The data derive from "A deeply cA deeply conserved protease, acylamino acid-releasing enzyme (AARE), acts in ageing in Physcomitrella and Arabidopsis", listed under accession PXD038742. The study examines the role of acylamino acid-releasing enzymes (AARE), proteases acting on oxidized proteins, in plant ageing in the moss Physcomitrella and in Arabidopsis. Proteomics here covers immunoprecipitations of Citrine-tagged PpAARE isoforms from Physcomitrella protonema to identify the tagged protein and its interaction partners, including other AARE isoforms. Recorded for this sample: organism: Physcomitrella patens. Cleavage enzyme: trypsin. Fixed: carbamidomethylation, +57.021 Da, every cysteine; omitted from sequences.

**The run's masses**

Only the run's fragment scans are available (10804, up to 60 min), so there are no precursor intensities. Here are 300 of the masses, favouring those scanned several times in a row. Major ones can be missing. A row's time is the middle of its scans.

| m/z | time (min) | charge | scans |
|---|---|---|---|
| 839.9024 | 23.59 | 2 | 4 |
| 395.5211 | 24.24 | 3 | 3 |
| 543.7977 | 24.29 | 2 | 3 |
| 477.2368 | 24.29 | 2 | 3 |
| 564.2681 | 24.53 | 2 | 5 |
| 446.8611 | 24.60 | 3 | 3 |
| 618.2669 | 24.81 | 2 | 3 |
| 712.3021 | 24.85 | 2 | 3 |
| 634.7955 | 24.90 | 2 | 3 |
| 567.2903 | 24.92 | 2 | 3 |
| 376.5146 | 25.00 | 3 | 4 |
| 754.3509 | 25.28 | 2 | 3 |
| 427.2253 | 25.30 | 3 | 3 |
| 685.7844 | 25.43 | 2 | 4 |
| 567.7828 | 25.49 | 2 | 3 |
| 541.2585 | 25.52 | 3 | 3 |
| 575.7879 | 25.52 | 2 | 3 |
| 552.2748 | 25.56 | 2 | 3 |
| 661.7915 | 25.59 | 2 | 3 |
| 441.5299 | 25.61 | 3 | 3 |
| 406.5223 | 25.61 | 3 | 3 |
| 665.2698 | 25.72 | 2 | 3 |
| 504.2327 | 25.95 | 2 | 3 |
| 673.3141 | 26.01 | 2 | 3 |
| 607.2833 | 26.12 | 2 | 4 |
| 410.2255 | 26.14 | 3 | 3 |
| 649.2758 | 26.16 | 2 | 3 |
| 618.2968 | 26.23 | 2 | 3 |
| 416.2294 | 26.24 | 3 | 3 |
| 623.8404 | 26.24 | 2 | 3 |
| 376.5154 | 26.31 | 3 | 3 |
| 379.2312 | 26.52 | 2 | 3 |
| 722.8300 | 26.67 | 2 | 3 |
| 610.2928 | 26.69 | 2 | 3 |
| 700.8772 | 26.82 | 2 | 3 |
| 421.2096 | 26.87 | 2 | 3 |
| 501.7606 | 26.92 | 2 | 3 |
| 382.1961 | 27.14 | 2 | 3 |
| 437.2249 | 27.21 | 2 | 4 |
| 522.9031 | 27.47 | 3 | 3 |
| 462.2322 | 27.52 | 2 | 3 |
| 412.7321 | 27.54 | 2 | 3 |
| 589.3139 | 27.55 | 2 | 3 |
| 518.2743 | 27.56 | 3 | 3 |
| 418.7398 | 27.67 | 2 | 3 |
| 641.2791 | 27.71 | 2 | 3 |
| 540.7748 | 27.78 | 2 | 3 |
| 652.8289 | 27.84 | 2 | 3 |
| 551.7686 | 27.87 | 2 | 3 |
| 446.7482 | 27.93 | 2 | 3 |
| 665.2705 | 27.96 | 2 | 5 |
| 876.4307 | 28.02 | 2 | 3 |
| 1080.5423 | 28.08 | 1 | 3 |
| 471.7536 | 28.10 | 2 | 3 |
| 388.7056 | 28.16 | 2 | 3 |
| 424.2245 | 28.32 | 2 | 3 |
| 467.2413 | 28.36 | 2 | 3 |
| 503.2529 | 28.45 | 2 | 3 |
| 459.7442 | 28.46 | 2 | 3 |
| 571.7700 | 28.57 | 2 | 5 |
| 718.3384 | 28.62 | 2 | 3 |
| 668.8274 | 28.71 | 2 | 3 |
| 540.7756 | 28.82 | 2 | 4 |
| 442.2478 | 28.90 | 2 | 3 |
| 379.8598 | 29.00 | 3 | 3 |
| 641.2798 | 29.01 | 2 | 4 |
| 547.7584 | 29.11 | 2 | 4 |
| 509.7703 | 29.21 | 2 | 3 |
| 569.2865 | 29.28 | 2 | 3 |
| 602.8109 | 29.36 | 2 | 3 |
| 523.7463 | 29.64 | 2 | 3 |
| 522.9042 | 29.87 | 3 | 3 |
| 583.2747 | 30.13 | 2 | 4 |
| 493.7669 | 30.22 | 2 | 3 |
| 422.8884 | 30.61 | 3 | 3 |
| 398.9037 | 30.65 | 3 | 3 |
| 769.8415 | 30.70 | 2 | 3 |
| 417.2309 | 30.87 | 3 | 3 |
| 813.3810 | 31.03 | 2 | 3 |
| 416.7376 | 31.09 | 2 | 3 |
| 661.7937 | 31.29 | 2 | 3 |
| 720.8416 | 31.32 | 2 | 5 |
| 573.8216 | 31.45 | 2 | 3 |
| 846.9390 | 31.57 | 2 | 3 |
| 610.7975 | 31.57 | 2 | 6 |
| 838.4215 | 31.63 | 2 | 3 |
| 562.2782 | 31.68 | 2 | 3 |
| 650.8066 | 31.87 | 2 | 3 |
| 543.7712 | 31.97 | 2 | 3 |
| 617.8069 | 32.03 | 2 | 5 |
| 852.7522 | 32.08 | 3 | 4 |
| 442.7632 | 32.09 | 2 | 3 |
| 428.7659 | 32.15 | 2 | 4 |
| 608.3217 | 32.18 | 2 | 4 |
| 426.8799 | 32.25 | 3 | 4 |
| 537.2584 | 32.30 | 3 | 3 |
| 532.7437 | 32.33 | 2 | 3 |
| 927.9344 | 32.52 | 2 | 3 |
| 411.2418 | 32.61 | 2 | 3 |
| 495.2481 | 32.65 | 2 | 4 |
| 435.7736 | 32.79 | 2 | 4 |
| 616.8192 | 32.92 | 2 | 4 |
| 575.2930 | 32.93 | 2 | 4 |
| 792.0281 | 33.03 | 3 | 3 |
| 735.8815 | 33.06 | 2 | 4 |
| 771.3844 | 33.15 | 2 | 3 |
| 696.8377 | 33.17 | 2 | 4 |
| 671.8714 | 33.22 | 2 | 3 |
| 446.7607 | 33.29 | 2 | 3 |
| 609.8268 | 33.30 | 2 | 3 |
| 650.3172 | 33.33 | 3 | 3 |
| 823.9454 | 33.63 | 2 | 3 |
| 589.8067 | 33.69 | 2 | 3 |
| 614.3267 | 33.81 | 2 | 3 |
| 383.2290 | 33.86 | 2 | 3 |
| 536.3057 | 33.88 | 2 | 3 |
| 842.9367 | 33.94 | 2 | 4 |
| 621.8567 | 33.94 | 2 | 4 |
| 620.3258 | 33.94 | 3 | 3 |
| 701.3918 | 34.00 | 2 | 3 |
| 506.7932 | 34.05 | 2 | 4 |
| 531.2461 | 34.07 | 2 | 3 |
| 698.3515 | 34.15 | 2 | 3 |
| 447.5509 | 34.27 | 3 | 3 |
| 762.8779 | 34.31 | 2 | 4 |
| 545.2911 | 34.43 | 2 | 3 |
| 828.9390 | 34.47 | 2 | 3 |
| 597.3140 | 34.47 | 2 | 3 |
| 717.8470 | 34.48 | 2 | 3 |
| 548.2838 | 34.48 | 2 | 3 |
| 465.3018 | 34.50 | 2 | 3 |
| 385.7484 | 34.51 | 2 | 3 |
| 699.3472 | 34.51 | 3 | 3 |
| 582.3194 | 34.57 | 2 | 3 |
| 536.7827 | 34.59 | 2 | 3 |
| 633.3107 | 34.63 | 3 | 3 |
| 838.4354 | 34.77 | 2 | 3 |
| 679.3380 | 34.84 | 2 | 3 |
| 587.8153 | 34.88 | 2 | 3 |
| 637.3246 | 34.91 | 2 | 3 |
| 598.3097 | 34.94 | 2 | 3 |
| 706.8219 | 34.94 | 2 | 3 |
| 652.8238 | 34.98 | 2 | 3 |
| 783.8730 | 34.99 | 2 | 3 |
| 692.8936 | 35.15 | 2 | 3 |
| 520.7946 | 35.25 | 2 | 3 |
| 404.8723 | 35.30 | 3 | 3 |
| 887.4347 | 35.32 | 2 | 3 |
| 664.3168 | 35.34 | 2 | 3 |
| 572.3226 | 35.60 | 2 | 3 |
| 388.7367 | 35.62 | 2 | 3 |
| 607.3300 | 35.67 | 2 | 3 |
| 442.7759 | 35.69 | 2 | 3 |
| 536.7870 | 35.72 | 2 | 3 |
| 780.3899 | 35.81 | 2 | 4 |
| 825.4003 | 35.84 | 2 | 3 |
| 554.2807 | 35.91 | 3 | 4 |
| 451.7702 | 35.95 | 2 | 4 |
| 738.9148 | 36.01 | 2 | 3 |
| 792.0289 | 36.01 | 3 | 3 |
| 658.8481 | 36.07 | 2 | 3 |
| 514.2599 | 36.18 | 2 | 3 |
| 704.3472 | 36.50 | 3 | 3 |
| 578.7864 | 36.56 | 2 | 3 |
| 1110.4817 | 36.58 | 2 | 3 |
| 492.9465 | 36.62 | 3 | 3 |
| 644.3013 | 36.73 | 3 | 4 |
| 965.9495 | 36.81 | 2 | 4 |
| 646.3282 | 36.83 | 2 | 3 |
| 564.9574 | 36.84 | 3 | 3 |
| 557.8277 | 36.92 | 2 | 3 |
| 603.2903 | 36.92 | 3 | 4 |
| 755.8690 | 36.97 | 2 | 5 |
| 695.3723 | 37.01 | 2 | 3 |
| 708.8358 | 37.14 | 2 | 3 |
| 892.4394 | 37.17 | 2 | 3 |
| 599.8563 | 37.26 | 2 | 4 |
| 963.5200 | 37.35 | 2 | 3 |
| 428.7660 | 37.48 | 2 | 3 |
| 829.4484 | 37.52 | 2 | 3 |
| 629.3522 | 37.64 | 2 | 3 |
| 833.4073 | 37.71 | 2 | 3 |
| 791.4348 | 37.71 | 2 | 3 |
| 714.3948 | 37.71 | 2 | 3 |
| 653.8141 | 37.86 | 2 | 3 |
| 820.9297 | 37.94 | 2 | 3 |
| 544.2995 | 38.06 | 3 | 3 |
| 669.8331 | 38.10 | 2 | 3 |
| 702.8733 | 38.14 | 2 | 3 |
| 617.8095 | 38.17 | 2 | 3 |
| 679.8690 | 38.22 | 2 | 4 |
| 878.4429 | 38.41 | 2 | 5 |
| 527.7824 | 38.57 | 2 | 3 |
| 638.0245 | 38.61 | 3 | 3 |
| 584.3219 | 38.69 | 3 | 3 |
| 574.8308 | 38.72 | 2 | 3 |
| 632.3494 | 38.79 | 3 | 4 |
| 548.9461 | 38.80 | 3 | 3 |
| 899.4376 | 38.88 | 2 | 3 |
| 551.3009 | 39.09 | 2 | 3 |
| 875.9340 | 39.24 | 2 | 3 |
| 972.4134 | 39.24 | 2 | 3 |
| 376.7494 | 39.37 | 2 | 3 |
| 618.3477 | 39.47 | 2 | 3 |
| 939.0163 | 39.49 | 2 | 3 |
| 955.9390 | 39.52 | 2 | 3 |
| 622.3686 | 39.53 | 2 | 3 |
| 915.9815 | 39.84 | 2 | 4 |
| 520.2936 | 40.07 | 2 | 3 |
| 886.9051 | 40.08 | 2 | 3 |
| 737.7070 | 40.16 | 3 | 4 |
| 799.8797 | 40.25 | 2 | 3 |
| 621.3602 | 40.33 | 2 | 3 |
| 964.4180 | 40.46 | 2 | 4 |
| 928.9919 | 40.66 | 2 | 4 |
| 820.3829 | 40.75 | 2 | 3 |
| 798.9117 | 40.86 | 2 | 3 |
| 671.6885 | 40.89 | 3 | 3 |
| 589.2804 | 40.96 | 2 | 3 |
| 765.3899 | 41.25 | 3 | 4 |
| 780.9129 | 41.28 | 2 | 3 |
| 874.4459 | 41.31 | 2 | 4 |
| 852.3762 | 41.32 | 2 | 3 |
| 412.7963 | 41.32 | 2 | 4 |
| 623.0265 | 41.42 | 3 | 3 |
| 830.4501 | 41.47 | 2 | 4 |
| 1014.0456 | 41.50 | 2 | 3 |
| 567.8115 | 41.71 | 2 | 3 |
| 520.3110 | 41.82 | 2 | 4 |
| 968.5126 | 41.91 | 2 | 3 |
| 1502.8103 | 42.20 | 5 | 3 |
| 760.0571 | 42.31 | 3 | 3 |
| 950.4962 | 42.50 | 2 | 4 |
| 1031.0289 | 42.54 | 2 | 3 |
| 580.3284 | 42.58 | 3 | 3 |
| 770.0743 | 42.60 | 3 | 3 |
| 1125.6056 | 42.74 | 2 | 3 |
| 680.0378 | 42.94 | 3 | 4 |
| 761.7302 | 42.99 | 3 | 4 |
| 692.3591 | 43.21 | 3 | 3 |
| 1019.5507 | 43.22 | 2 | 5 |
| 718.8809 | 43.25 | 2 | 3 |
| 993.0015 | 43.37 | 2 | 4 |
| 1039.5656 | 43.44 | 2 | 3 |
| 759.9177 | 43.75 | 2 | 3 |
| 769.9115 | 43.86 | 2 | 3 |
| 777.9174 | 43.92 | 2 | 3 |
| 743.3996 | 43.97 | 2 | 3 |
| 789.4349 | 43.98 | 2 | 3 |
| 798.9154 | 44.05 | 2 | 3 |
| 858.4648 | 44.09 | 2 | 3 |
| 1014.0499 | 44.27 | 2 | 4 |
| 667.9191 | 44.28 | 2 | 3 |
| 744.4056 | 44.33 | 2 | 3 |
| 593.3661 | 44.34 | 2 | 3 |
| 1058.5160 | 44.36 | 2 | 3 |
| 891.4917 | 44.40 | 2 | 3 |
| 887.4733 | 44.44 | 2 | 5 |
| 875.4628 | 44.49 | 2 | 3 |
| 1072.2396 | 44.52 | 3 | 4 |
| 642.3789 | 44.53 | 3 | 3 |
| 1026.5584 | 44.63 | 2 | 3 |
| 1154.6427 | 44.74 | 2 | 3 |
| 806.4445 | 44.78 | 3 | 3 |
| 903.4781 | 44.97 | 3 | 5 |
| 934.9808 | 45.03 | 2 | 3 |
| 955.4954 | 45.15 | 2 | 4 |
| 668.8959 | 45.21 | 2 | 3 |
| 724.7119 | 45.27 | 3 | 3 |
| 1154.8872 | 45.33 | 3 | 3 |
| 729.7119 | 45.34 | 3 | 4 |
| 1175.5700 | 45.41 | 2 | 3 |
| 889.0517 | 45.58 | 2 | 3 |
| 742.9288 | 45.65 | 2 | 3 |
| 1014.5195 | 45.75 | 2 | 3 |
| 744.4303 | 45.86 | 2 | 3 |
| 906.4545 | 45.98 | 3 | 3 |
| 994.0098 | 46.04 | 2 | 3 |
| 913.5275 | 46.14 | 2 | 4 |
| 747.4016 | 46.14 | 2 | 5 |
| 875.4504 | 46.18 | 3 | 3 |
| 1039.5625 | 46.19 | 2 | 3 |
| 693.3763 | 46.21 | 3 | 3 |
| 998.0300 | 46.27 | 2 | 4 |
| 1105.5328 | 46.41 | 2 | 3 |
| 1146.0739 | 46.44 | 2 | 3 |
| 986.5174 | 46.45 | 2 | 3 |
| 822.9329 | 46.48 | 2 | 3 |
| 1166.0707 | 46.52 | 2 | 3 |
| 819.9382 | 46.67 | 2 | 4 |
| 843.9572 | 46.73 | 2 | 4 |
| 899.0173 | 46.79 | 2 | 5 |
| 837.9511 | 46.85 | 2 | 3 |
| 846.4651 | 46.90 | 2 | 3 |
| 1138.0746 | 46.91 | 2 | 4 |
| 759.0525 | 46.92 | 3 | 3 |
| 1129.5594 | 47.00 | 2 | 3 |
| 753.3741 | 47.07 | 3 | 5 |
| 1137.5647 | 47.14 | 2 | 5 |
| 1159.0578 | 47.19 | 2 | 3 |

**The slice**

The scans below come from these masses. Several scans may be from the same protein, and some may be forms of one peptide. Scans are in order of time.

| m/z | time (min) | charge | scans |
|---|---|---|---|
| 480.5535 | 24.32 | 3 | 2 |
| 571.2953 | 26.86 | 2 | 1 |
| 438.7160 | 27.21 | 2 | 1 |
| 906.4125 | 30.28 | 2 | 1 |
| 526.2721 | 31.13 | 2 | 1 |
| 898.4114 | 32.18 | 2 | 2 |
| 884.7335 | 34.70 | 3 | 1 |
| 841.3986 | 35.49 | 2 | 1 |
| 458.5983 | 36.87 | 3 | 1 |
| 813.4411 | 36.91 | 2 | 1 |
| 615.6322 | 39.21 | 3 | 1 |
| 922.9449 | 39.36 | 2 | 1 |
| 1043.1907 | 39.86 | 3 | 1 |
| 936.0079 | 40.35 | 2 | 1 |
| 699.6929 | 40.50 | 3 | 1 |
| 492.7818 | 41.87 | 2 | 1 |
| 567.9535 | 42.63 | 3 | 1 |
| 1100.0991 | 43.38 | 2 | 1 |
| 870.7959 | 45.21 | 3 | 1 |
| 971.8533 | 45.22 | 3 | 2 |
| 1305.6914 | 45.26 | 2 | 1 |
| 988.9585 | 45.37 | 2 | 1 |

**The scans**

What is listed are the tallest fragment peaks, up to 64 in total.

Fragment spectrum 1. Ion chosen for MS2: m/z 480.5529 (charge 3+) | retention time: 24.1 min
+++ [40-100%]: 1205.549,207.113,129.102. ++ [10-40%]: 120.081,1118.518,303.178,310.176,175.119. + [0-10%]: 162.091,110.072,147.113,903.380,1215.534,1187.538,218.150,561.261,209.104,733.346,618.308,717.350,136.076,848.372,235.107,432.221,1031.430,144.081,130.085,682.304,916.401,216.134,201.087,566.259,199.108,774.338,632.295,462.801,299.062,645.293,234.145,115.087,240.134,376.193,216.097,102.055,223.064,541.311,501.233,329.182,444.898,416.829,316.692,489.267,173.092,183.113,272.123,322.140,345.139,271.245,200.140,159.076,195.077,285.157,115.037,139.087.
Identified fragments:
- 1205.549: y11
- 207.113: a2
- 120.081: immonium F
- 1118.518: y10
- 303.178: y2
- 175.119: y1
- 1187.538: y11-H2O
- 561.261: y4
- 733.346: y6
- 848.372: y7
- 235.107: b2
- 432.221: y3
- 201.087: int. AE
- 632.295: y5
- 102.055: immonium E
- 173.092: int. TA
- 322.140: b3
Interpretation: SFSGGRDTAEEQR
Posterior probability: 0.90
Protein: Tryptophan--tRNA ligase, cytoplasmic (LOC112273755, A0A2K1L373, Physcomitrium patens)

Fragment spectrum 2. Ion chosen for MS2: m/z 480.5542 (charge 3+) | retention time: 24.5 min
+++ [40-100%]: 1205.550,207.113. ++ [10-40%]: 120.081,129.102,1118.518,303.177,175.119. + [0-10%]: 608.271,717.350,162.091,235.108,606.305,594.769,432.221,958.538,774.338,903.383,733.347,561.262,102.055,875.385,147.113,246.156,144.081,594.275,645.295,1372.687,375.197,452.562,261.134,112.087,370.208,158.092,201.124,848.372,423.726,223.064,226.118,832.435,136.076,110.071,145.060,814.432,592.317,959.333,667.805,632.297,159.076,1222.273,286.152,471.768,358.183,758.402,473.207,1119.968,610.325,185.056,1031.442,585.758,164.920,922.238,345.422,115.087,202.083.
Same precursor as scan 1 and at about the same time. Shared peaks include that scan's y2, y3, y4, y5, y6, y7, y10 and y11.
Identified fragments:
- 1205.550: y11
- 207.113: a2
- 120.081: immonium F
- 1118.518: y10
- 303.177: y2
- 175.119: y1
- 235.108: b2
- 594.769: y11-NH3++
- 432.221: y3
- 733.347: y6
- 561.262: y4
- 102.055: immonium E
- 594.275: y11-H2O++
- 112.087: immonium R-NH3
- 158.092: y1-NH3
- 848.372: y7
- 145.060: int. SG
- 667.805: y12-H2O++
- 632.297: y5
- 286.152: y2-NH3
- 358.183: int. SGGR
- 202.083: int. SGG
Interpretation: SFSGGRDTAEEQR
Posterior probability: 0.99
Protein: Tryptophan--tRNA ligase, cytoplasmic (LOC112273755, A0A2K1L373, Physcomitrium patens)

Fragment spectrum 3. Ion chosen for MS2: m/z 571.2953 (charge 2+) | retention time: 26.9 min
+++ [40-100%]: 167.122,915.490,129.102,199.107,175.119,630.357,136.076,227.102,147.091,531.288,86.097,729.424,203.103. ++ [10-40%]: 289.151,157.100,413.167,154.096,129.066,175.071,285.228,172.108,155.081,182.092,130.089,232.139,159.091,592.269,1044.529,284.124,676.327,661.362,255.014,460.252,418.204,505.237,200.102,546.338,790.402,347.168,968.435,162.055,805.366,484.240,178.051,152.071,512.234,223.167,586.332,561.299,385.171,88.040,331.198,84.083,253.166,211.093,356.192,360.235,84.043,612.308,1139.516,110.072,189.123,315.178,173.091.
Identified fragments:
- 915.490: y9
- 199.107: a2
- 175.119: y1
- 630.357: y6
- 227.102: b2
- 531.288: y5
- 729.424: y7
- 413.167: b4
- 1044.529: y10
- 284.124: b3
- 460.252: y4
- 484.240: a5
- 512.234: b5
- 385.171: a4
- 356.192: y3-NH3
- 84.043: immonium E-H2O
Interpretation: PEGEVVASPTR
Posterior probability: 0.99
Protein: Tryptophan--tRNA ligase, cytoplasmic (LOC112273755, A0A2K1L373, Physcomitrium patens)

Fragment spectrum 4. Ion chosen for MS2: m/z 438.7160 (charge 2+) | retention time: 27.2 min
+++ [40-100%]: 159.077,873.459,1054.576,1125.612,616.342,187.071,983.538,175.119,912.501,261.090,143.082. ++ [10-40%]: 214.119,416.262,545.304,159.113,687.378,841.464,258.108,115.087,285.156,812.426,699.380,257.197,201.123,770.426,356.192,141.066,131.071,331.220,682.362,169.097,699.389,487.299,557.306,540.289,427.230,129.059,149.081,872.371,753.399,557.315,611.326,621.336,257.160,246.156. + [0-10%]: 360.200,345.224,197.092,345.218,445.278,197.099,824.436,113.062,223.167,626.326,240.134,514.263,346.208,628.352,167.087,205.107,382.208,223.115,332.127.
Identified fragments:
- 616.342: y6
- 175.119: y1
- 261.090: b2
- 416.262: y4
- 545.304: y5
- 699.380: y7-CH4SO
- 246.156: y2
- 345.224: y3
- 197.092: b2-CH4SO
- 332.127: b3
Interpretation: [+42.0106]-AM[+15.9949]AEAVAR
Posterior probability: 0.99
Protein: Large ribosomal subunit protein uL3m (LOC112275519, A0A2K1IJW3, Physcomitrium patens)

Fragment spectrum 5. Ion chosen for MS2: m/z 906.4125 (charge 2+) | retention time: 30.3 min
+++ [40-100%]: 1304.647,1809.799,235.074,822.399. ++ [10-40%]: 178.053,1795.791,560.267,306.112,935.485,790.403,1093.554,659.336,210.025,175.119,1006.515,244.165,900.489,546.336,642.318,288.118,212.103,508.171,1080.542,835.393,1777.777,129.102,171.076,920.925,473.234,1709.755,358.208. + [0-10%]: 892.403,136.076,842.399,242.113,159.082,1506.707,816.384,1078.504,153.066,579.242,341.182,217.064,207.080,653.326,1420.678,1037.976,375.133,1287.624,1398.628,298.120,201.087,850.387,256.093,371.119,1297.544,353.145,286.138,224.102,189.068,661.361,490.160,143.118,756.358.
Identified fragments:
- 1304.647: y12
- 235.074: b2
- 822.399: y7
- 560.267: y5
- 306.112: b3
- 935.485: y8
- 1093.554: y10
- 659.336: y6
- 1006.515: y9
- 244.165: y2
- 212.103: int. PN
- 508.171: b5
- 129.102: y1-H2O
- 171.076: b2-CH4SO
- 473.234: y4
- 358.208: y3
- 136.076: immonium Y
- 242.113: b3-CH4SO
- 1506.707: y14
- 341.182: y3-NH3
- 217.064: b2-H2O
- 207.080: a2
- 375.133: b4-H2O
- 1287.624: y12-NH3
- 490.160: b5-H2O
Interpretation: M[+15.9949]SASDPNSAIYVSDNPK
Posterior probability: 0.99
Protein: Tryptophan--tRNA ligase, cytoplasmic (LOC112273755, A0A2K1L373, Physcomitrium patens)

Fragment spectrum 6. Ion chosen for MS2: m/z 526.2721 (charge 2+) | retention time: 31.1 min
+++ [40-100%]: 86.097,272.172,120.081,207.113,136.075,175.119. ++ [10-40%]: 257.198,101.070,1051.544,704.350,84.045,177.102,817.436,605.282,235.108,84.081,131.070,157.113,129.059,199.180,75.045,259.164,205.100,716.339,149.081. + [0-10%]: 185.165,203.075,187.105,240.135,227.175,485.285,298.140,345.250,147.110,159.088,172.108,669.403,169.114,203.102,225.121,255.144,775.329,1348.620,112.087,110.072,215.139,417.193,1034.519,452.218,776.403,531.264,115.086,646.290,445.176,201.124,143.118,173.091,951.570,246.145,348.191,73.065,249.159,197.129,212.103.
Identified fragments:
- 86.097: immonium L/I
- 207.113: a2
- 136.075: immonium Y
- 175.119: y1
- 704.350: y6
- 817.436: y7
- 605.282: y5
- 235.108: b2
- 112.087: immonium R-NH3
- 348.191: b3
Interpretation: AYIVNNMAR
Posterior probability: 0.65
Protein: Uncharacterized protein (LOC112273254, A0A2K1IVG6, Physcomitrium patens), if the peptide is right

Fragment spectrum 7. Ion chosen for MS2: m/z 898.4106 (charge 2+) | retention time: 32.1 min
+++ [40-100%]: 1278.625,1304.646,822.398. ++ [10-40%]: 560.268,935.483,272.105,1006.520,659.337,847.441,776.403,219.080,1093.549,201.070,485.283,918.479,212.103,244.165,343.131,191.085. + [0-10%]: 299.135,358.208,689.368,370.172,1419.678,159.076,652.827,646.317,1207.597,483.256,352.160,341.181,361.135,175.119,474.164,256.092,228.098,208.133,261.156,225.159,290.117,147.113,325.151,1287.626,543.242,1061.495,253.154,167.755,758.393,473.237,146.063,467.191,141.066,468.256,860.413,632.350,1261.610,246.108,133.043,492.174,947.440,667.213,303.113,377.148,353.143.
Relative to scan 5, this peptide measures about 16.00 Da lighter. The peaks in common include that scan's y4, y5, y6, y7, y8, y9, y10 and y12. Moved by the same mass: scan 5's b5 to 492.174.
Identified fragments:
- 1304.646: y12
- 822.398: y7
- 560.268: y5
- 935.483: y8
- 272.105: b3-H2O
- 1006.520: y9
- 659.337: y6
- 219.080: b2
- 1093.549: y10
- 201.070: b2-H2O
- 212.103: int. PN
- 244.165: y2
- 191.085: a2
- 299.135: int. PNS
- 358.208: y3
- 370.172: int. PNSA
- 1419.678: y13
- 159.076: int. SA
- 652.827: y12++
- 646.317: int. PNSAIY
- 1207.597: y11
- 483.256: int. PNSAI
- 341.181: y3-NH3
- 361.135: int. SASD
- 474.164: b5-H2O
- 228.098: int. SAS-H2O
- 290.117: b3
- 147.113: y1
- 1287.626: y12-NH3
- 543.242: y5-NH3
- 473.237: y4
- 141.066: int. SA-H2O
- 246.108: int. SAS
- 492.174: b5
- 377.148: b4
Interpretation: MSASDPNSAIYVSDNPK
Posterior probability: 0.99
Protein: Tryptophan--tRNA ligase, cytoplasmic (LOC112273755, A0A2K1L373, Physcomitrium patens)

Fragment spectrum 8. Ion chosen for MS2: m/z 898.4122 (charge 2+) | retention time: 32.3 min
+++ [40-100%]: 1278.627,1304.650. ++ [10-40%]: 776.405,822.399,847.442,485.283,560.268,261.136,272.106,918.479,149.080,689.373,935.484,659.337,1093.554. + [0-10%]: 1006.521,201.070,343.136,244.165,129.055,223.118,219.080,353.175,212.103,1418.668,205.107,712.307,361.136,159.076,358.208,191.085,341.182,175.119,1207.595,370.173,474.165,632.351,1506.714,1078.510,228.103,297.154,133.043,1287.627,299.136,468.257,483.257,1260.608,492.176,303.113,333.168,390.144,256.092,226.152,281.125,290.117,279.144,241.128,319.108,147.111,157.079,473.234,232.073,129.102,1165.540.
Same precursor as scan 7 and at about the same time. Shared peaks include scan 7's y5, y6, y7, y8, y9, y10, y11 and y12.
Identified fragments:
- 1304.650: y12
- 822.399: y7
- 560.268: y5
- 272.106: b3-H2O
- 935.484: y8
- 659.337: y6
- 1093.554: y10
- 1006.521: y9
- 201.070: b2-H2O
- 244.165: y2
- 219.080: b2
- 361.136: int. SASD
- 358.208: y3
- 191.085: a2
- 341.182: y3-NH3
- 1207.595: y11
- 370.173: int. PNSA
- 474.165: b5-H2O
- 1506.714: y14
- 1287.627: y12-NH3
- 299.136: int. PNS
- 483.257: int. PNSAI
- 492.176: b5
- 281.125: int. PNS-H2O
- 290.117: b3
- 147.111: y1
- 473.234: y4
- 129.102: y1-H2O
Interpretation: MSASDPNSAIYVSDNPK
Posterior probability: 0.99
Protein: Tryptophan--tRNA ligase, cytoplasmic (LOC112273755, A0A2K1L373, Physcomitrium patens)

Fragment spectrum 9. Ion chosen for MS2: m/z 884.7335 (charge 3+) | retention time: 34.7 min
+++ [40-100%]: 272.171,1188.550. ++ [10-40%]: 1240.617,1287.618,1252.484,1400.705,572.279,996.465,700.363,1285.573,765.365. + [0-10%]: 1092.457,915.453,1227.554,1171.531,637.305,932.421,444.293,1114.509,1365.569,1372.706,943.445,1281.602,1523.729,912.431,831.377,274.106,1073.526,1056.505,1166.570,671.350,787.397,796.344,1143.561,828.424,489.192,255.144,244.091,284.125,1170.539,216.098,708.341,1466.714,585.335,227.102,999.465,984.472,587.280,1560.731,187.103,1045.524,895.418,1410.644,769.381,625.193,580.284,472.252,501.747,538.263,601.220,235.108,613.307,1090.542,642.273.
Identified fragments:
- 272.171: y2
- 1188.550: b11
- 1287.618: b12
- 1252.484: y11
- 1400.705: b13
- 572.279: y6
- 700.363: b6
- 1092.457: y10
- 915.453: b8
- 1171.531: b11-NH3
- 932.421: y9
- 1365.569: y12
- 1372.706: a13
- 831.377: y8
- 274.106: int. SAD
- 1073.526: b10
- 1056.505: b10-NH3
- 671.350: y7
- 787.397: b7
- 255.144: y2-NH3
- 284.125: b3-H2O
- 1170.539: b11-H2O
- 216.098: int. SQ
- 984.472: b9-H2O
- 587.280: b5
- 1560.731: b14
- 1045.524: a10
- 769.381: b7-H2O
- 501.747: b9++
Interpretation: ATEREISQSADVICCTCVGAGDPR
Posterior probability: 0.99
Protein: Uncharacterized protein (LOC112273254, A0A2K1IVG6, Physcomitrium patens)
Probable co-eluting peptide: DQGPEPSLDQDIAEPR (2+, m/z 883.91): b2 244.091, y4 472.252, y5 585.335, y7 828.424, y8 943.445, y10 1143.561, y11 1240.617, y13 1466.714, y14 1523.729

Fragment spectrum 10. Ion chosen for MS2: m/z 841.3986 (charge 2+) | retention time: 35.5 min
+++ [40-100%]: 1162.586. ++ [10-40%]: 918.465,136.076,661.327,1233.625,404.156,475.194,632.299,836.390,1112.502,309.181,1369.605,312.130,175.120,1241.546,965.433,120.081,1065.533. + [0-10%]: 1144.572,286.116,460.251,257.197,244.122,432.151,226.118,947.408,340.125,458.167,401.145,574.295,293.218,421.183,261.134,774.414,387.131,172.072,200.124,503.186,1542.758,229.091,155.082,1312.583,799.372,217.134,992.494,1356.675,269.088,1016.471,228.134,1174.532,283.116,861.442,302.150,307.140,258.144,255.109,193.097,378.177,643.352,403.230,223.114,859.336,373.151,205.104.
Identified fragments:
- 1162.586: y12
- 918.465: y10
- 136.076: immonium Y
- 661.327: y7
- 1233.625: y13
- 120.081: immonium F
- 1065.533: y11
- 1144.572: y12-H2O
- 286.116: b4
- 460.251: y5
- 432.151: b5-NH3
- 574.295: y6
- 774.414: y8
- 172.072: b2
- 503.186: b6-NH3
- 229.091: b3
- 269.088: b4-NH3
- 861.442: y9
- 302.150: int. PFG
- 258.144: y2-NH3
- 403.230: y4
Interpretation: NGGGYAPFGSLSNGGAQK
Posterior probability: 0.99
Protein: a variant or close relative of Uncharacterized protein (LOC112273254, A0A2K1IVG6, Physcomitrium patens)

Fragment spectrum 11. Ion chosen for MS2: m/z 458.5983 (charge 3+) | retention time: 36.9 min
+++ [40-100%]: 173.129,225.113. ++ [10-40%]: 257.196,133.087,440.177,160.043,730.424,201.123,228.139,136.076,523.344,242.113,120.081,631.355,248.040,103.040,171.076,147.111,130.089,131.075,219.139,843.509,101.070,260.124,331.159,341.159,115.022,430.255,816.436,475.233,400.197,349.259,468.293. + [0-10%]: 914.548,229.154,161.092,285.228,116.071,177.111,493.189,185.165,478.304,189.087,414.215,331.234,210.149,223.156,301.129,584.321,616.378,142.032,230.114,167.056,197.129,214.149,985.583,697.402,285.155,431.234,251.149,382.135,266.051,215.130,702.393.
Identified fragments:
- 173.129: a2
- 730.424: y6
- 201.123: b2
- 136.076: immonium Y
- 242.113: int. TSA-H2O
- 631.355: y5
- 147.111: y1
- 843.509: y7
- 260.124: int. TSA
- 331.159: int. TSAA
- 400.197: int. VYH
- 468.293: y4
- 914.548: y8
- 414.215: int. YHL
- 331.234: y3
- 230.114: int. SAA
- 985.583: y9
Interpretation: TVTSAAIVYHLAK
Posterior probability: 0.99
Protein: Uncharacterized protein (LOC112273254, A0A2K1IVG6, Physcomitrium patens)

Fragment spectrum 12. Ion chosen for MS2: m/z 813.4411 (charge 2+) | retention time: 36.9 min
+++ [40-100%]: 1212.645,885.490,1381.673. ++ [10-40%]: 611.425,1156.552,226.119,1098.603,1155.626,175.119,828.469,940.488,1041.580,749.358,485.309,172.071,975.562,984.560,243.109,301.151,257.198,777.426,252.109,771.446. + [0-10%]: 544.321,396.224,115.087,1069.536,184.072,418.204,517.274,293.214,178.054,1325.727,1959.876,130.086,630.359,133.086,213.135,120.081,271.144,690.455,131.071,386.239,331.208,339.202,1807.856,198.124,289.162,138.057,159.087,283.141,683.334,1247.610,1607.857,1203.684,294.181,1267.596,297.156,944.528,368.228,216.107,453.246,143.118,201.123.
Identified fragments:
- 1212.645: y16
- 885.490: y11
- 226.119: b3-H2O
- 1098.603: y14
- 1155.626: y15
- 175.119: y1
- 828.469: y10
- 1041.580: y13
- 984.560: y12
- 301.151: b4
- 771.446: y9
- 544.321: y6
- 396.224: b5-H2O
- 1325.727: y17
- 331.208: y3
- 283.141: b4-H2O
- 453.246: b6-H2O
Interpretation: GSVGLGGGGVGGGGLGGVGVR
Posterior probability: 0.99
Protein: Uncharacterized protein (LOC112273254, A0A2K1IVG6, Physcomitrium patens)
Probable co-eluting peptide: NGAPQSEYFLVENR (2+, m/z 812.39): b2 172.071, b3 243.109, y2 289.162, y3 418.204, y4 517.274, y5 630.359, y6 777.426, y7 940.488, y8 1069.536, y11 1381.673

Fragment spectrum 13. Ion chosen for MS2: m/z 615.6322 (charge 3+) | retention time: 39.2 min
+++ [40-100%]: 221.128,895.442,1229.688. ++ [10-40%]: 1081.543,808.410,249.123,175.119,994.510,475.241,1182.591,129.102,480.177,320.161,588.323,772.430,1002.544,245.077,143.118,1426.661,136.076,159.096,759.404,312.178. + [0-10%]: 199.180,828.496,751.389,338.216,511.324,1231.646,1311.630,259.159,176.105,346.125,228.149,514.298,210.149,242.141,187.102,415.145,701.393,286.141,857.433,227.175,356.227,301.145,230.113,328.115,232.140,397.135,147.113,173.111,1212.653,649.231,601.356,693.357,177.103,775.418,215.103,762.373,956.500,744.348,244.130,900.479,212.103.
Identified fragments:
- 221.128: a2
- 895.442: y7
- 1081.543: y9
- 808.410: y6
- 249.123: b2
- 175.119: y1
- 994.510: y8
- 475.241: y3
- 1182.591: y10
- 320.161: b3
- 588.323: y4
- 245.077: int. DE
- 1426.661: y12
- 136.076: immonium Y
- 312.178: y2
- 751.389: y5
- 1311.630: y11
- 346.125: int. DET
- 286.141: int. AVD
- 328.115: int. DET-H2O
- 215.103: int. VD
- 244.130: int. VSG
Interpretation: TFAVDETSVSGYIYHR
Posterior probability: 0.99
Protein: Uncharacterized protein (LOC112273254, A0A2K1IVG6, Physcomitrium patens)

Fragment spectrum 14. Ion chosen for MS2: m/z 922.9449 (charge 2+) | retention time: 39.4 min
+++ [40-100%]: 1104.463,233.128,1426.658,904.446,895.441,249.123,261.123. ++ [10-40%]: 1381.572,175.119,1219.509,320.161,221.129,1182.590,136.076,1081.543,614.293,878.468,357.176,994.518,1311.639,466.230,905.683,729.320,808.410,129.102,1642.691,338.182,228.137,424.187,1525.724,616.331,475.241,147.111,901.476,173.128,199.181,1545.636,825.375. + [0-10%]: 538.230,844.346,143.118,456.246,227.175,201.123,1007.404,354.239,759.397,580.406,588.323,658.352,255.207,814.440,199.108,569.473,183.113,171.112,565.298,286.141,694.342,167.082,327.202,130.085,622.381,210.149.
The same neutral mass as scan 13, at another charge and at about the same time. Recurring here: scan 13's y4, y6, y7, y8, y9, y10, y11 and y12.
Identified fragments:
- 1426.658: y12
- 895.441: y7
- 249.123: b2
- 175.119: y1
- 320.161: b3
- 221.129: a2
- 1182.590: y10
- 136.076: immonium Y
- 1081.543: y9
- 994.518: y8
- 1311.639: y11
- 808.410: y6
- 1525.724: y13
- 475.241: y3
- 588.323: y4
- 286.141: int. AVD
Interpretation: TFAVDETSVSGYIYHR
Posterior probability: 0.98
Protein: Uncharacterized protein (LOC112273254, A0A2K1IVG6, Physcomitrium patens)
Probable co-eluting peptide: VTPYYNPYDDFEYR (2+, m/z 921.40): b2 201.123, y2 338.182, y4 614.293, y5 729.320, y6 844.346, y7 1007.404, y8 1104.463, y10 1381.572

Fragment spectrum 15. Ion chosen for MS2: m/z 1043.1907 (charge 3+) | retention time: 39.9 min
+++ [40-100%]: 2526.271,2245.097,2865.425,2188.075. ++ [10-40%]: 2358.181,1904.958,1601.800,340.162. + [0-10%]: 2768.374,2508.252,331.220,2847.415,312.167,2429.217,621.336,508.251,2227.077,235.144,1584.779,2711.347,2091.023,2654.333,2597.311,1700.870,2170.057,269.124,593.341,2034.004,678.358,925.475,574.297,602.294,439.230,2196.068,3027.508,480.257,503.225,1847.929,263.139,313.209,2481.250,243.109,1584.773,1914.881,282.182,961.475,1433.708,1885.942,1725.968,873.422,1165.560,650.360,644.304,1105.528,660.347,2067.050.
Identified fragments:
- 2526.271: y27
- 2245.097: y24
- 2865.425: y32
- 2188.075: y23
- 2358.181: y25
- 1904.958: y20
- 1601.800: y17
- 340.162: int. PGGGA
- 2768.374: y31
- 2508.252: y27-H2O
- 331.220: y2
- 2847.415: y32-H2O
- 2429.217: y26
- 2227.077: y24-H2O
- 235.144: a2
- 2711.347: y30
- 2091.023: y22
- 2654.333: y29
- 2597.311: y28
- 1700.870: y18
- 2170.057: y23-H2O
- 269.124: int. PGGG
- 2034.004: y21
- 574.297: a7
- 602.294: b7
- 1847.929: y19
- 263.139: b2
- 313.209: y2-H2O
- 243.109: int. GGGA
- 1584.773: y17-NH3
- 282.182: int. PAL
- 1433.708: y15
Interpretation: VYPGGGAPALGPGEGFVPAATTSAATGAAANDRR
Posterior probability: 0.99
Protein: Uncharacterized protein (LOC112273254, A0A2K1IVG6, Physcomitrium patens)

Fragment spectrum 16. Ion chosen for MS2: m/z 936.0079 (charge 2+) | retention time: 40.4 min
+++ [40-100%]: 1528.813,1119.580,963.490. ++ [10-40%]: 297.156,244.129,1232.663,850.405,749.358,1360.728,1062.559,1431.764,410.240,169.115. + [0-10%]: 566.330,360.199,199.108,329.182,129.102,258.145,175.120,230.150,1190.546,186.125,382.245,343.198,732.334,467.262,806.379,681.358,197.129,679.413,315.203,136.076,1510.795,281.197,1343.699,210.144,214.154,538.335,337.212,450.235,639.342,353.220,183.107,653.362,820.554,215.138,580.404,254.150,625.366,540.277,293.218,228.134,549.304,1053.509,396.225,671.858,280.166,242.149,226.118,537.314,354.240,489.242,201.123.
Identified fragments:
- 1528.813: y14
- 1119.580: y10
- 963.490: y8
- 297.156: int. PAQ
- 244.129: b3
- 1232.663: y11
- 850.405: y7
- 749.358: y6
- 1360.728: y12
- 1062.559: y9
- 1431.764: y13
- 410.240: int. PAQI
- 566.330: int. PAQIGV
- 360.199: y3
- 199.108: int. TP
- 175.120: y1
- 343.198: b4
- 732.334: y6-NH3
- 467.262: int. PAQIG
- 197.129: int. VP
- 315.203: a4
- 136.076: immonium Y
- 1510.795: y14-H2O
- 1343.699: y12-NH3
- 214.154: int. QI-CO
- 639.342: b7
- 353.220: int. GVVP
- 215.138: int. IT
- 396.225: int. VPAQ
- 671.858: y12-H2O++
- 242.149: int. QI
- 226.118: b3-H2O
- 489.242: y4
Interpretation: SGVVPAQIGVITPYEGQR
Posterior probability: 0.99
Protein: Uncharacterized protein (LOC112273254, A0A2K1IVG6, Physcomitrium patens)

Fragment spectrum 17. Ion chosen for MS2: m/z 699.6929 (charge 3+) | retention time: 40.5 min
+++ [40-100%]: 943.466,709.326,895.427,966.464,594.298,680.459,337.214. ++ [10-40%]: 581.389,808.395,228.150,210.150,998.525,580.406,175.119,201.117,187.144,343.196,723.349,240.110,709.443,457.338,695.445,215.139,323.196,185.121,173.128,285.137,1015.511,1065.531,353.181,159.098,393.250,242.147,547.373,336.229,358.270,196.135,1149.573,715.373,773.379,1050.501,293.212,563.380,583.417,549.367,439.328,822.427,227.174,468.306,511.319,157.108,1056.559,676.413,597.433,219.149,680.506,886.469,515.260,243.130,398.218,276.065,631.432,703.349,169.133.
Identified fragments:
- 709.326: y6
- 895.427: y8
- 966.464: y9
- 594.298: y5
- 808.395: y7
- 175.119: y1
- 1015.511: b8-NH3
- 1065.531: y10
- 353.181: b3-NH3
- 773.379: b6-NH3
- 157.108: y1-H2O
- 886.469: b7-NH3
- 515.260: b4-H2O
Interpretation: QQLYKEIEVASVDSFQGR
Posterior probability: 0.90
Protein: Uncharacterized protein (LOC112273254, A0A2K1IVG6, Physcomitrium patens)

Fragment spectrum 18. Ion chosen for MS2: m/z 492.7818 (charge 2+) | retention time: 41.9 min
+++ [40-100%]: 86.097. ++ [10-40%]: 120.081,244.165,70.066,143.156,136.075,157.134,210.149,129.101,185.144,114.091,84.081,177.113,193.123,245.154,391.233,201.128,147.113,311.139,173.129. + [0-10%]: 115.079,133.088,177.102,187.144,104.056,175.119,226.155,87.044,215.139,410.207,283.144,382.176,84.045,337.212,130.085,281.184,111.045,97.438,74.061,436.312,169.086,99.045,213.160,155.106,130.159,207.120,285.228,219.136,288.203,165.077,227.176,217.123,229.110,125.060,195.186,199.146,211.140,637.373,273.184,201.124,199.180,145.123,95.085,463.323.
Identified fragments:
- 86.097: immonium L/I
- 120.081: immonium F
- 244.165: y2
- 70.066: immonium P
- 136.075: immonium Y
- 157.134: a2
- 129.101: y1-H2O
- 84.081: immonium K-NH3
- 391.233: y3
- 147.113: y1
- 311.139: int. YF
- 226.155: y2-H2O
- 410.207: int. YFV
- 283.144: int. YF-CO
- 382.176: int. AYF
- 130.085: y1-NH3
- 637.373: y5
Interpretation: IAYFVFPK
Posterior probability: 0.95
Protein: Uncharacterized protein (LOC112273254, A0A2K1IVG6, Physcomitrium patens)

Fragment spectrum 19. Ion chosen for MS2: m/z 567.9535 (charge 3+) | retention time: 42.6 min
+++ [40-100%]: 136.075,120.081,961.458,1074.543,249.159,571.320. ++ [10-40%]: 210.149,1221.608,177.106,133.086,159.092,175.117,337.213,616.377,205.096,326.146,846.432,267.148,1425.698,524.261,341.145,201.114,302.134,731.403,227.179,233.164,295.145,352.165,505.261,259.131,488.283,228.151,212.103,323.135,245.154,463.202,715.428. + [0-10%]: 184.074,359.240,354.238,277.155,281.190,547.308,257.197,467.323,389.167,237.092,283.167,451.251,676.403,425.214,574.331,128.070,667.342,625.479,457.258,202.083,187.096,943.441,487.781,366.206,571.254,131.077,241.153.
Identified fragments:
- 136.075: immonium Y
- 120.081: immonium F
- 961.458: y8
- 1074.543: y9
- 249.159: a2
- 1221.608: y10
- 175.117: y1
- 616.377: y5
- 205.096: int. GF
- 846.432: y7
- 267.148: int. FF-CO
- 1425.698: y12
- 731.403: y6
- 295.145: int. FF
- 352.165: int. GFF
- 488.283: y4
- 359.240: y3
- 277.155: b2
- 943.441: y8-H2O
- 366.206: y6++
Interpretation: YLGFFLDDDKELAR
Posterior probability: 0.99
Protein: Tryptophan--tRNA ligase, cytoplasmic (LOC112273755, A0A2K1L373, Physcomitrium patens)

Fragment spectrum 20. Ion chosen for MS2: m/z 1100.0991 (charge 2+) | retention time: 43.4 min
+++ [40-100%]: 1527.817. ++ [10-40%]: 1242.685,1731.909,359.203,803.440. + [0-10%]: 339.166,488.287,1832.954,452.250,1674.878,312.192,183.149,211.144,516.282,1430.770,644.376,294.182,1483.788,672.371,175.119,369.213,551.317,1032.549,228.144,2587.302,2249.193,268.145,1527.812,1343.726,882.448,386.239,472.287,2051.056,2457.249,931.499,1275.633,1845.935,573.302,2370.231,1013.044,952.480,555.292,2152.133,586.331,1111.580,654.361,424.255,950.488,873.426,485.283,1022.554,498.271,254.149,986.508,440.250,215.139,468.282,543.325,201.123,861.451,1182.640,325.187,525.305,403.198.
Identified fragments:
- 1527.817: y14
- 1242.685: y11
- 1731.909: y16
- 359.203: y3
- 803.440: y7
- 1832.954: y17
- 1674.878: y15
- 312.192: int. PLT
- 183.149: int. PL-CO
- 211.144: int. PL
- 516.282: int. PLTGF
- 1430.770: y13
- 644.376: a7
- 294.182: int. PLT-H2O
- 672.371: b7
- 175.119: y1
- 369.213: int. PLTG
- 1032.549: y9
- 1343.726: y12
- 472.287: y4
- 931.499: y8
- 1013.044: y19-H2O++
- 654.361: b7-H2O
- 254.149: b3
- 440.250: int. PLTQ
- 215.139: int. LT
- 468.282: b5
- 543.325: y5
- 525.305: b6
- 403.198: int. TGFP
Interpretation: GVPLTGFPSTPLTQPYAIPSR
Posterior probability: 0.99
Protein: Uncharacterized protein (LOC112273254, A0A2K1IVG6, Physcomitrium patens)

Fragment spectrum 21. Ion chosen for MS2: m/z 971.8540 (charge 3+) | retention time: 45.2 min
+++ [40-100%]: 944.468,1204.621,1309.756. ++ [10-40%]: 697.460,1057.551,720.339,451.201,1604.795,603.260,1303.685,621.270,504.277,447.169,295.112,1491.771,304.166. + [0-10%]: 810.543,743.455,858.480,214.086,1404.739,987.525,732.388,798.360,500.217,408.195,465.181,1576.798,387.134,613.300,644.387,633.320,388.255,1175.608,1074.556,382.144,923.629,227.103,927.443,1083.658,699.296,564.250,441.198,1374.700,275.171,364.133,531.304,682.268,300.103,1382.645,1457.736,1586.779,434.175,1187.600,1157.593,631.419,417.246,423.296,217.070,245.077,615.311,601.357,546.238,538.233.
Identified fragments:
- 1309.756: y12
- 697.460: y7
- 1604.795: b14
- 810.543: y8
- 743.455: b6
- 858.480: b7
- 987.525: b8
- 500.217: int. PECL
- 1576.798: a14
- 387.134: int. PEC
- 613.300: int. PECLI
- 644.387: b5
- 388.255: y4
- 1175.608: b10
- 1074.556: b9
- 923.629: y9
- 1083.658: y10
- 1374.700: b12
- 275.171: y3
- 531.304: b4
- 1457.736: b13-H2O
- 1586.779: b14-H2O
- 423.296: int. IPLV
Interpretation: FRQVLVDESTQATEPECLIPLVLGAK
Posterior probability: 0.99
Protein: Uncharacterized protein (LOC112273254, A0A2K1IVG6, Physcomitrium patens)

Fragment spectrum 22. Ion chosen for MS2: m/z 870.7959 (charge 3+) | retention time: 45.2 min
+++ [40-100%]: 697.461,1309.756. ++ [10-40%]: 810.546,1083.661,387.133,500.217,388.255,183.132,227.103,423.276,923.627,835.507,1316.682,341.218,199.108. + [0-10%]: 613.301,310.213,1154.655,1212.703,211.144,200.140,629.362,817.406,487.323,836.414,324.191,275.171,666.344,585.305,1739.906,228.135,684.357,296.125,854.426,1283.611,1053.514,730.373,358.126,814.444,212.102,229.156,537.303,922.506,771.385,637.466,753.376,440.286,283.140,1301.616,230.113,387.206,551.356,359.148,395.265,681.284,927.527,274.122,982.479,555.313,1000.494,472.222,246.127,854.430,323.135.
Compared with scan 21, this peptide measures about 303.17 Da lighter. Recurring here: that scan's y3, y4, y7, y8, y9, y10 and y12. Shifted by that mass: scan 21's b4 to 228.135 (b2 here), b5 to 341.218 (b3 here), b6 to 440.286 (b4 here), b7 to 555.313 (b5 here), b8 to 684.357 (b6 here).
Identified fragments:
- 697.461: y7
- 1309.756: y12
- 810.546: y8
- 1083.661: y10
- 387.133: int. PEC
- 500.217: int. PECL
- 388.255: y4
- 227.103: int. EP
- 923.627: y9
- 341.218: b3
- 199.108: int. EP-CO
- 613.301: int. PECLI
- 310.213: int. PLV
- 1212.703: y11
- 211.144: int. IP
- 200.140: a2
- 487.323: y5
- 324.191: b3-NH3
- 275.171: y3
- 666.344: b6-H2O
- 228.135: b2
- 684.357: b6
- 854.426: b8-H2O
- 1283.611: b12-H2O
- 1053.514: b10-H2O
- 212.102: int. TQ-H2O
- 537.303: b5-H2O
- 771.385: b7
- 753.376: b7-H2O
- 440.286: b4
- 1301.616: b12
- 230.113: int. TQ
- 387.206: int. CLI
- 551.356: int. PLVLGA
- 274.122: int. CL
- 982.479: b9-H2O
- 555.313: b5
- 1000.494: b9
- 246.127: int. CL-CO
Interpretation: QVLVDESTQATEPECLIPLVLGAK
Posterior probability: 0.99
Protein: Uncharacterized protein (LOC112273254, A0A2K1IVG6, Physcomitrium patens)

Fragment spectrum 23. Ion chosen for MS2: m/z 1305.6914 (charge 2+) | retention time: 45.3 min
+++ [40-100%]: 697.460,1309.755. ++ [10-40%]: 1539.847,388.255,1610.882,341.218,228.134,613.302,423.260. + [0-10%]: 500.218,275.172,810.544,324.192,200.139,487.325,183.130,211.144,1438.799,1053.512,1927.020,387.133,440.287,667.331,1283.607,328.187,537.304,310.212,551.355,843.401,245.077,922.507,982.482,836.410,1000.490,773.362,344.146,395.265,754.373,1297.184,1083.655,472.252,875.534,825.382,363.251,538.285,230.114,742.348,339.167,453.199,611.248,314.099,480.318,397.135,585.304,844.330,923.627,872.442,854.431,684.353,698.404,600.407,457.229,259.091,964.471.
Same neutral mass as scan 22, at another charge and at about the same time. The peaks in common include scan 22's y3, y4, y5, y7, y8, y9, y10 and y12.
Identified fragments:
- 697.460: y7
- 1309.755: y12
- 1539.847: y14
- 388.255: y4
- 1610.882: y15
- 341.218: b3
- 228.134: b2
- 613.302: int. PECLI
- 423.260: b4-NH3
- 500.218: int. PECL
- 275.172: y3
- 810.544: y8
- 324.192: b3-NH3
- 200.139: a2
- 487.325: y5
- 211.144: int. IP
- 1438.799: y13
- 1053.512: b10-H2O
- 1927.020: y18
- 387.133: int. PEC
- 440.287: b4
- 667.331: b6-NH3
- 1283.607: b12-H2O
- 328.187: int. LVD
- 537.304: b5-H2O
- 310.212: int. PLV
- 551.355: int. PLVLGA
- 245.077: int. DE
- 982.482: b9-H2O
- 1000.490: b9
- 344.146: int. VDE
- 1297.184: p-NH3++
- 1083.655: y10
- 538.285: b5-NH3
- 230.114: int. TQ
- 480.318: int. PLVLG
- 923.627: y9
- 872.442: b8
- 854.431: b8-H2O
- 684.353: b6
- 600.407: y6
- 457.229: int. LVDE
Interpretation: QVLVDESTQATEPECLIPLVLGAK
Posterior probability: 0.99
Protein: Uncharacterized protein (LOC112273254, A0A2K1IVG6, Physcomitrium patens)

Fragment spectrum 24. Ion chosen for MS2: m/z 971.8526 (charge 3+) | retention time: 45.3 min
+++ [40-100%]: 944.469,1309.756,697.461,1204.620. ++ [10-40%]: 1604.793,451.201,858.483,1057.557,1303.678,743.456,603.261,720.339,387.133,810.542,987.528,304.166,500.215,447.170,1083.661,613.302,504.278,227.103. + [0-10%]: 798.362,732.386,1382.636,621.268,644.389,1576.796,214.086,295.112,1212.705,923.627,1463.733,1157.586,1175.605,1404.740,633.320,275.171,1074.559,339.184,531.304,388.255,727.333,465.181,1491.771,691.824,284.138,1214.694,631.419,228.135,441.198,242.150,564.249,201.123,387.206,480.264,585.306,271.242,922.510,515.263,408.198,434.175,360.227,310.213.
Same precursor as scan 21 and at about the same time. Recurring here: scan 21's b14, y3, y4, y7, y8, y9, y10 and y12.
Identified fragments:
- 1309.756: y12
- 697.461: y7
- 1604.793: b14
- 858.483: b7
- 1303.678: b11
- 743.456: b6
- 387.133: int. PEC
- 810.542: y8
- 987.528: b8
- 500.215: int. PECL
- 1083.661: y10
- 613.302: int. PECLI
- 227.103: int. EP
- 644.389: b5
- 1576.796: a14
- 1212.705: y11
- 923.627: y9
- 1175.605: b10
- 275.171: y3
- 1074.559: b9
- 531.304: b4
- 388.255: y4
- 228.135: int. QV
- 242.150: int. LGA
- 201.123: y2-NH3
- 387.206: int. CLI
- 310.213: int. PLV
Interpretation: FRQVLVDESTQATEPECLIPLVLGAK
Posterior probability: 0.99
Protein: Uncharacterized protein (LOC112273254, A0A2K1IVG6, Physcomitrium patens)

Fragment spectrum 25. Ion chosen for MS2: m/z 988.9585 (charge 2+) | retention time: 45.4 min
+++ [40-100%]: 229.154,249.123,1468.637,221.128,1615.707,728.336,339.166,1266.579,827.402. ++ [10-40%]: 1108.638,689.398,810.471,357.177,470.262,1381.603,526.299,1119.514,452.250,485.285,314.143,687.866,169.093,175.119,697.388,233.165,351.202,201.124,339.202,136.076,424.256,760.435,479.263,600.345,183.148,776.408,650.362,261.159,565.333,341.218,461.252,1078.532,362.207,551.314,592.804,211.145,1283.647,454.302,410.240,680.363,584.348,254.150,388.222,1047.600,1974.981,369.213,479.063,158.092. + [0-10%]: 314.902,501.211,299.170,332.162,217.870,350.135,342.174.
Identified fragments:
- 249.123: b2
- 1468.637: y12
- 221.128: a2
- 1615.707: y13
- 728.336: y6
- 1266.579: y10
- 827.402: y7
- 1381.603: y11
- 1119.514: y9
- 175.119: y1
- 136.076: immonium Y
- 362.207: b3
- 158.092: y1-NH3
- 350.135: int. FSD
Interpretation: TFIFSDFEYVGGEFYR
Posterior probability: 0.99
Protein: Tryptophan--tRNA ligase, cytoplasmic (LOC112273755, A0A2K1L373, Physcomitrium patens)

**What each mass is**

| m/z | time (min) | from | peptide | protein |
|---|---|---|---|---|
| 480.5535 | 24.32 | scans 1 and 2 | SFSGGRDTAEEQR | Tryptophan--tRNA ligase, cytoplasmic (A0A2K1L373) |
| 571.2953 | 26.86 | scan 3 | PEGEVVASPTR | Tryptophan--tRNA ligase, cytoplasmic (A0A2K1L373) |
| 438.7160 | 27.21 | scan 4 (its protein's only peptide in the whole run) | [+42.0106]-AM[+15.9949]AEAVAR | Large ribosomal subunit protein uL3m (A0A2K1IJW3) (rests on one peptide) |
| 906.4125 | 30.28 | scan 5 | M[+15.9949]SASDPNSAIYVSDNPK | Tryptophan--tRNA ligase, cytoplasmic (A0A2K1L373) |
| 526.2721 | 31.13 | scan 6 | AYIVNNMAR (uncertain) | Uncharacterized protein (A0A2K1IVG6), if the peptide is right |
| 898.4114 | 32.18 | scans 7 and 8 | MSASDPNSAIYVSDNPK | Tryptophan--tRNA ligase, cytoplasmic (A0A2K1L373) |
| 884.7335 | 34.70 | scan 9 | ATEREISQSADVICCTCVGAGDPR | Uncharacterized protein (A0A2K1IVG6) |
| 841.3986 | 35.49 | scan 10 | NGGGYAPFGSLSNGGAQK | a variant or close relative of Uncharacterized protein (A0A2K1IVG6) |
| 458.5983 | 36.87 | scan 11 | TVTSAAIVYHLAK | Uncharacterized protein (A0A2K1IVG6) |
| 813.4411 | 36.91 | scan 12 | GSVGLGGGGVGGGGLGGVGVR | Uncharacterized protein (A0A2K1IVG6) |
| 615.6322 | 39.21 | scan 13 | TFAVDETSVSGYIYHR | Uncharacterized protein (A0A2K1IVG6) |
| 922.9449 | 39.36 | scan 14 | TFAVDETSVSGYIYHR | Uncharacterized protein (A0A2K1IVG6) |
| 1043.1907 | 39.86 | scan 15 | VYPGGGAPALGPGEGFVPAATTSAATGAAANDRR | Uncharacterized protein (A0A2K1IVG6) |
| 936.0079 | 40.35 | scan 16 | SGVVPAQIGVITPYEGQR | Uncharacterized protein (A0A2K1IVG6) |
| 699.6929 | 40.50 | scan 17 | QQLYKEIEVASVDSFQGR | Uncharacterized protein (A0A2K1IVG6) |
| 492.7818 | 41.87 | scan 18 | IAYFVFPK | Uncharacterized protein (A0A2K1IVG6) |
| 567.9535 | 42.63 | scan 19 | YLGFFLDDDKELAR | Tryptophan--tRNA ligase, cytoplasmic (A0A2K1L373) |
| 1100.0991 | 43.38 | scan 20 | GVPLTGFPSTPLTQPYAIPSR | Uncharacterized protein (A0A2K1IVG6) |
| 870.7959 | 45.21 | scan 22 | QVLVDESTQATEPECLIPLVLGAK | Uncharacterized protein (A0A2K1IVG6) |
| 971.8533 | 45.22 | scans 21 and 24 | FRQVLVDESTQATEPECLIPLVLGAK | Uncharacterized protein (A0A2K1IVG6) |
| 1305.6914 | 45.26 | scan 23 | QVLVDESTQATEPECLIPLVLGAK | Uncharacterized protein (A0A2K1IVG6) |
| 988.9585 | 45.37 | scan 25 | TFIFSDFEYVGGEFYR | Tryptophan--tRNA ligase, cytoplasmic (A0A2K1L373) |

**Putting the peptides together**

- Scans 1, 2, 3, 5, 7, 8, 19 and 25: 5 peptides of Tryptophan--tRNA ligase, cytoplasmic (LOC112273755, A0A2K1L373, Physcomitrium patens). These scans cover residues 2-12, 175-190, 294-310, 319-331 and 345-358 of its 414 residues.
- Scans 9, 10, 11, 12, 13, 14, 15, 16, 17, 18, 20, 21, 22, 23 and 24: 12 peptides of Uncharacterized protein (LOC112273254, A0A2K1IVG6, Physcomitrium patens) or of its close relatives. Scan 6 may belong here too.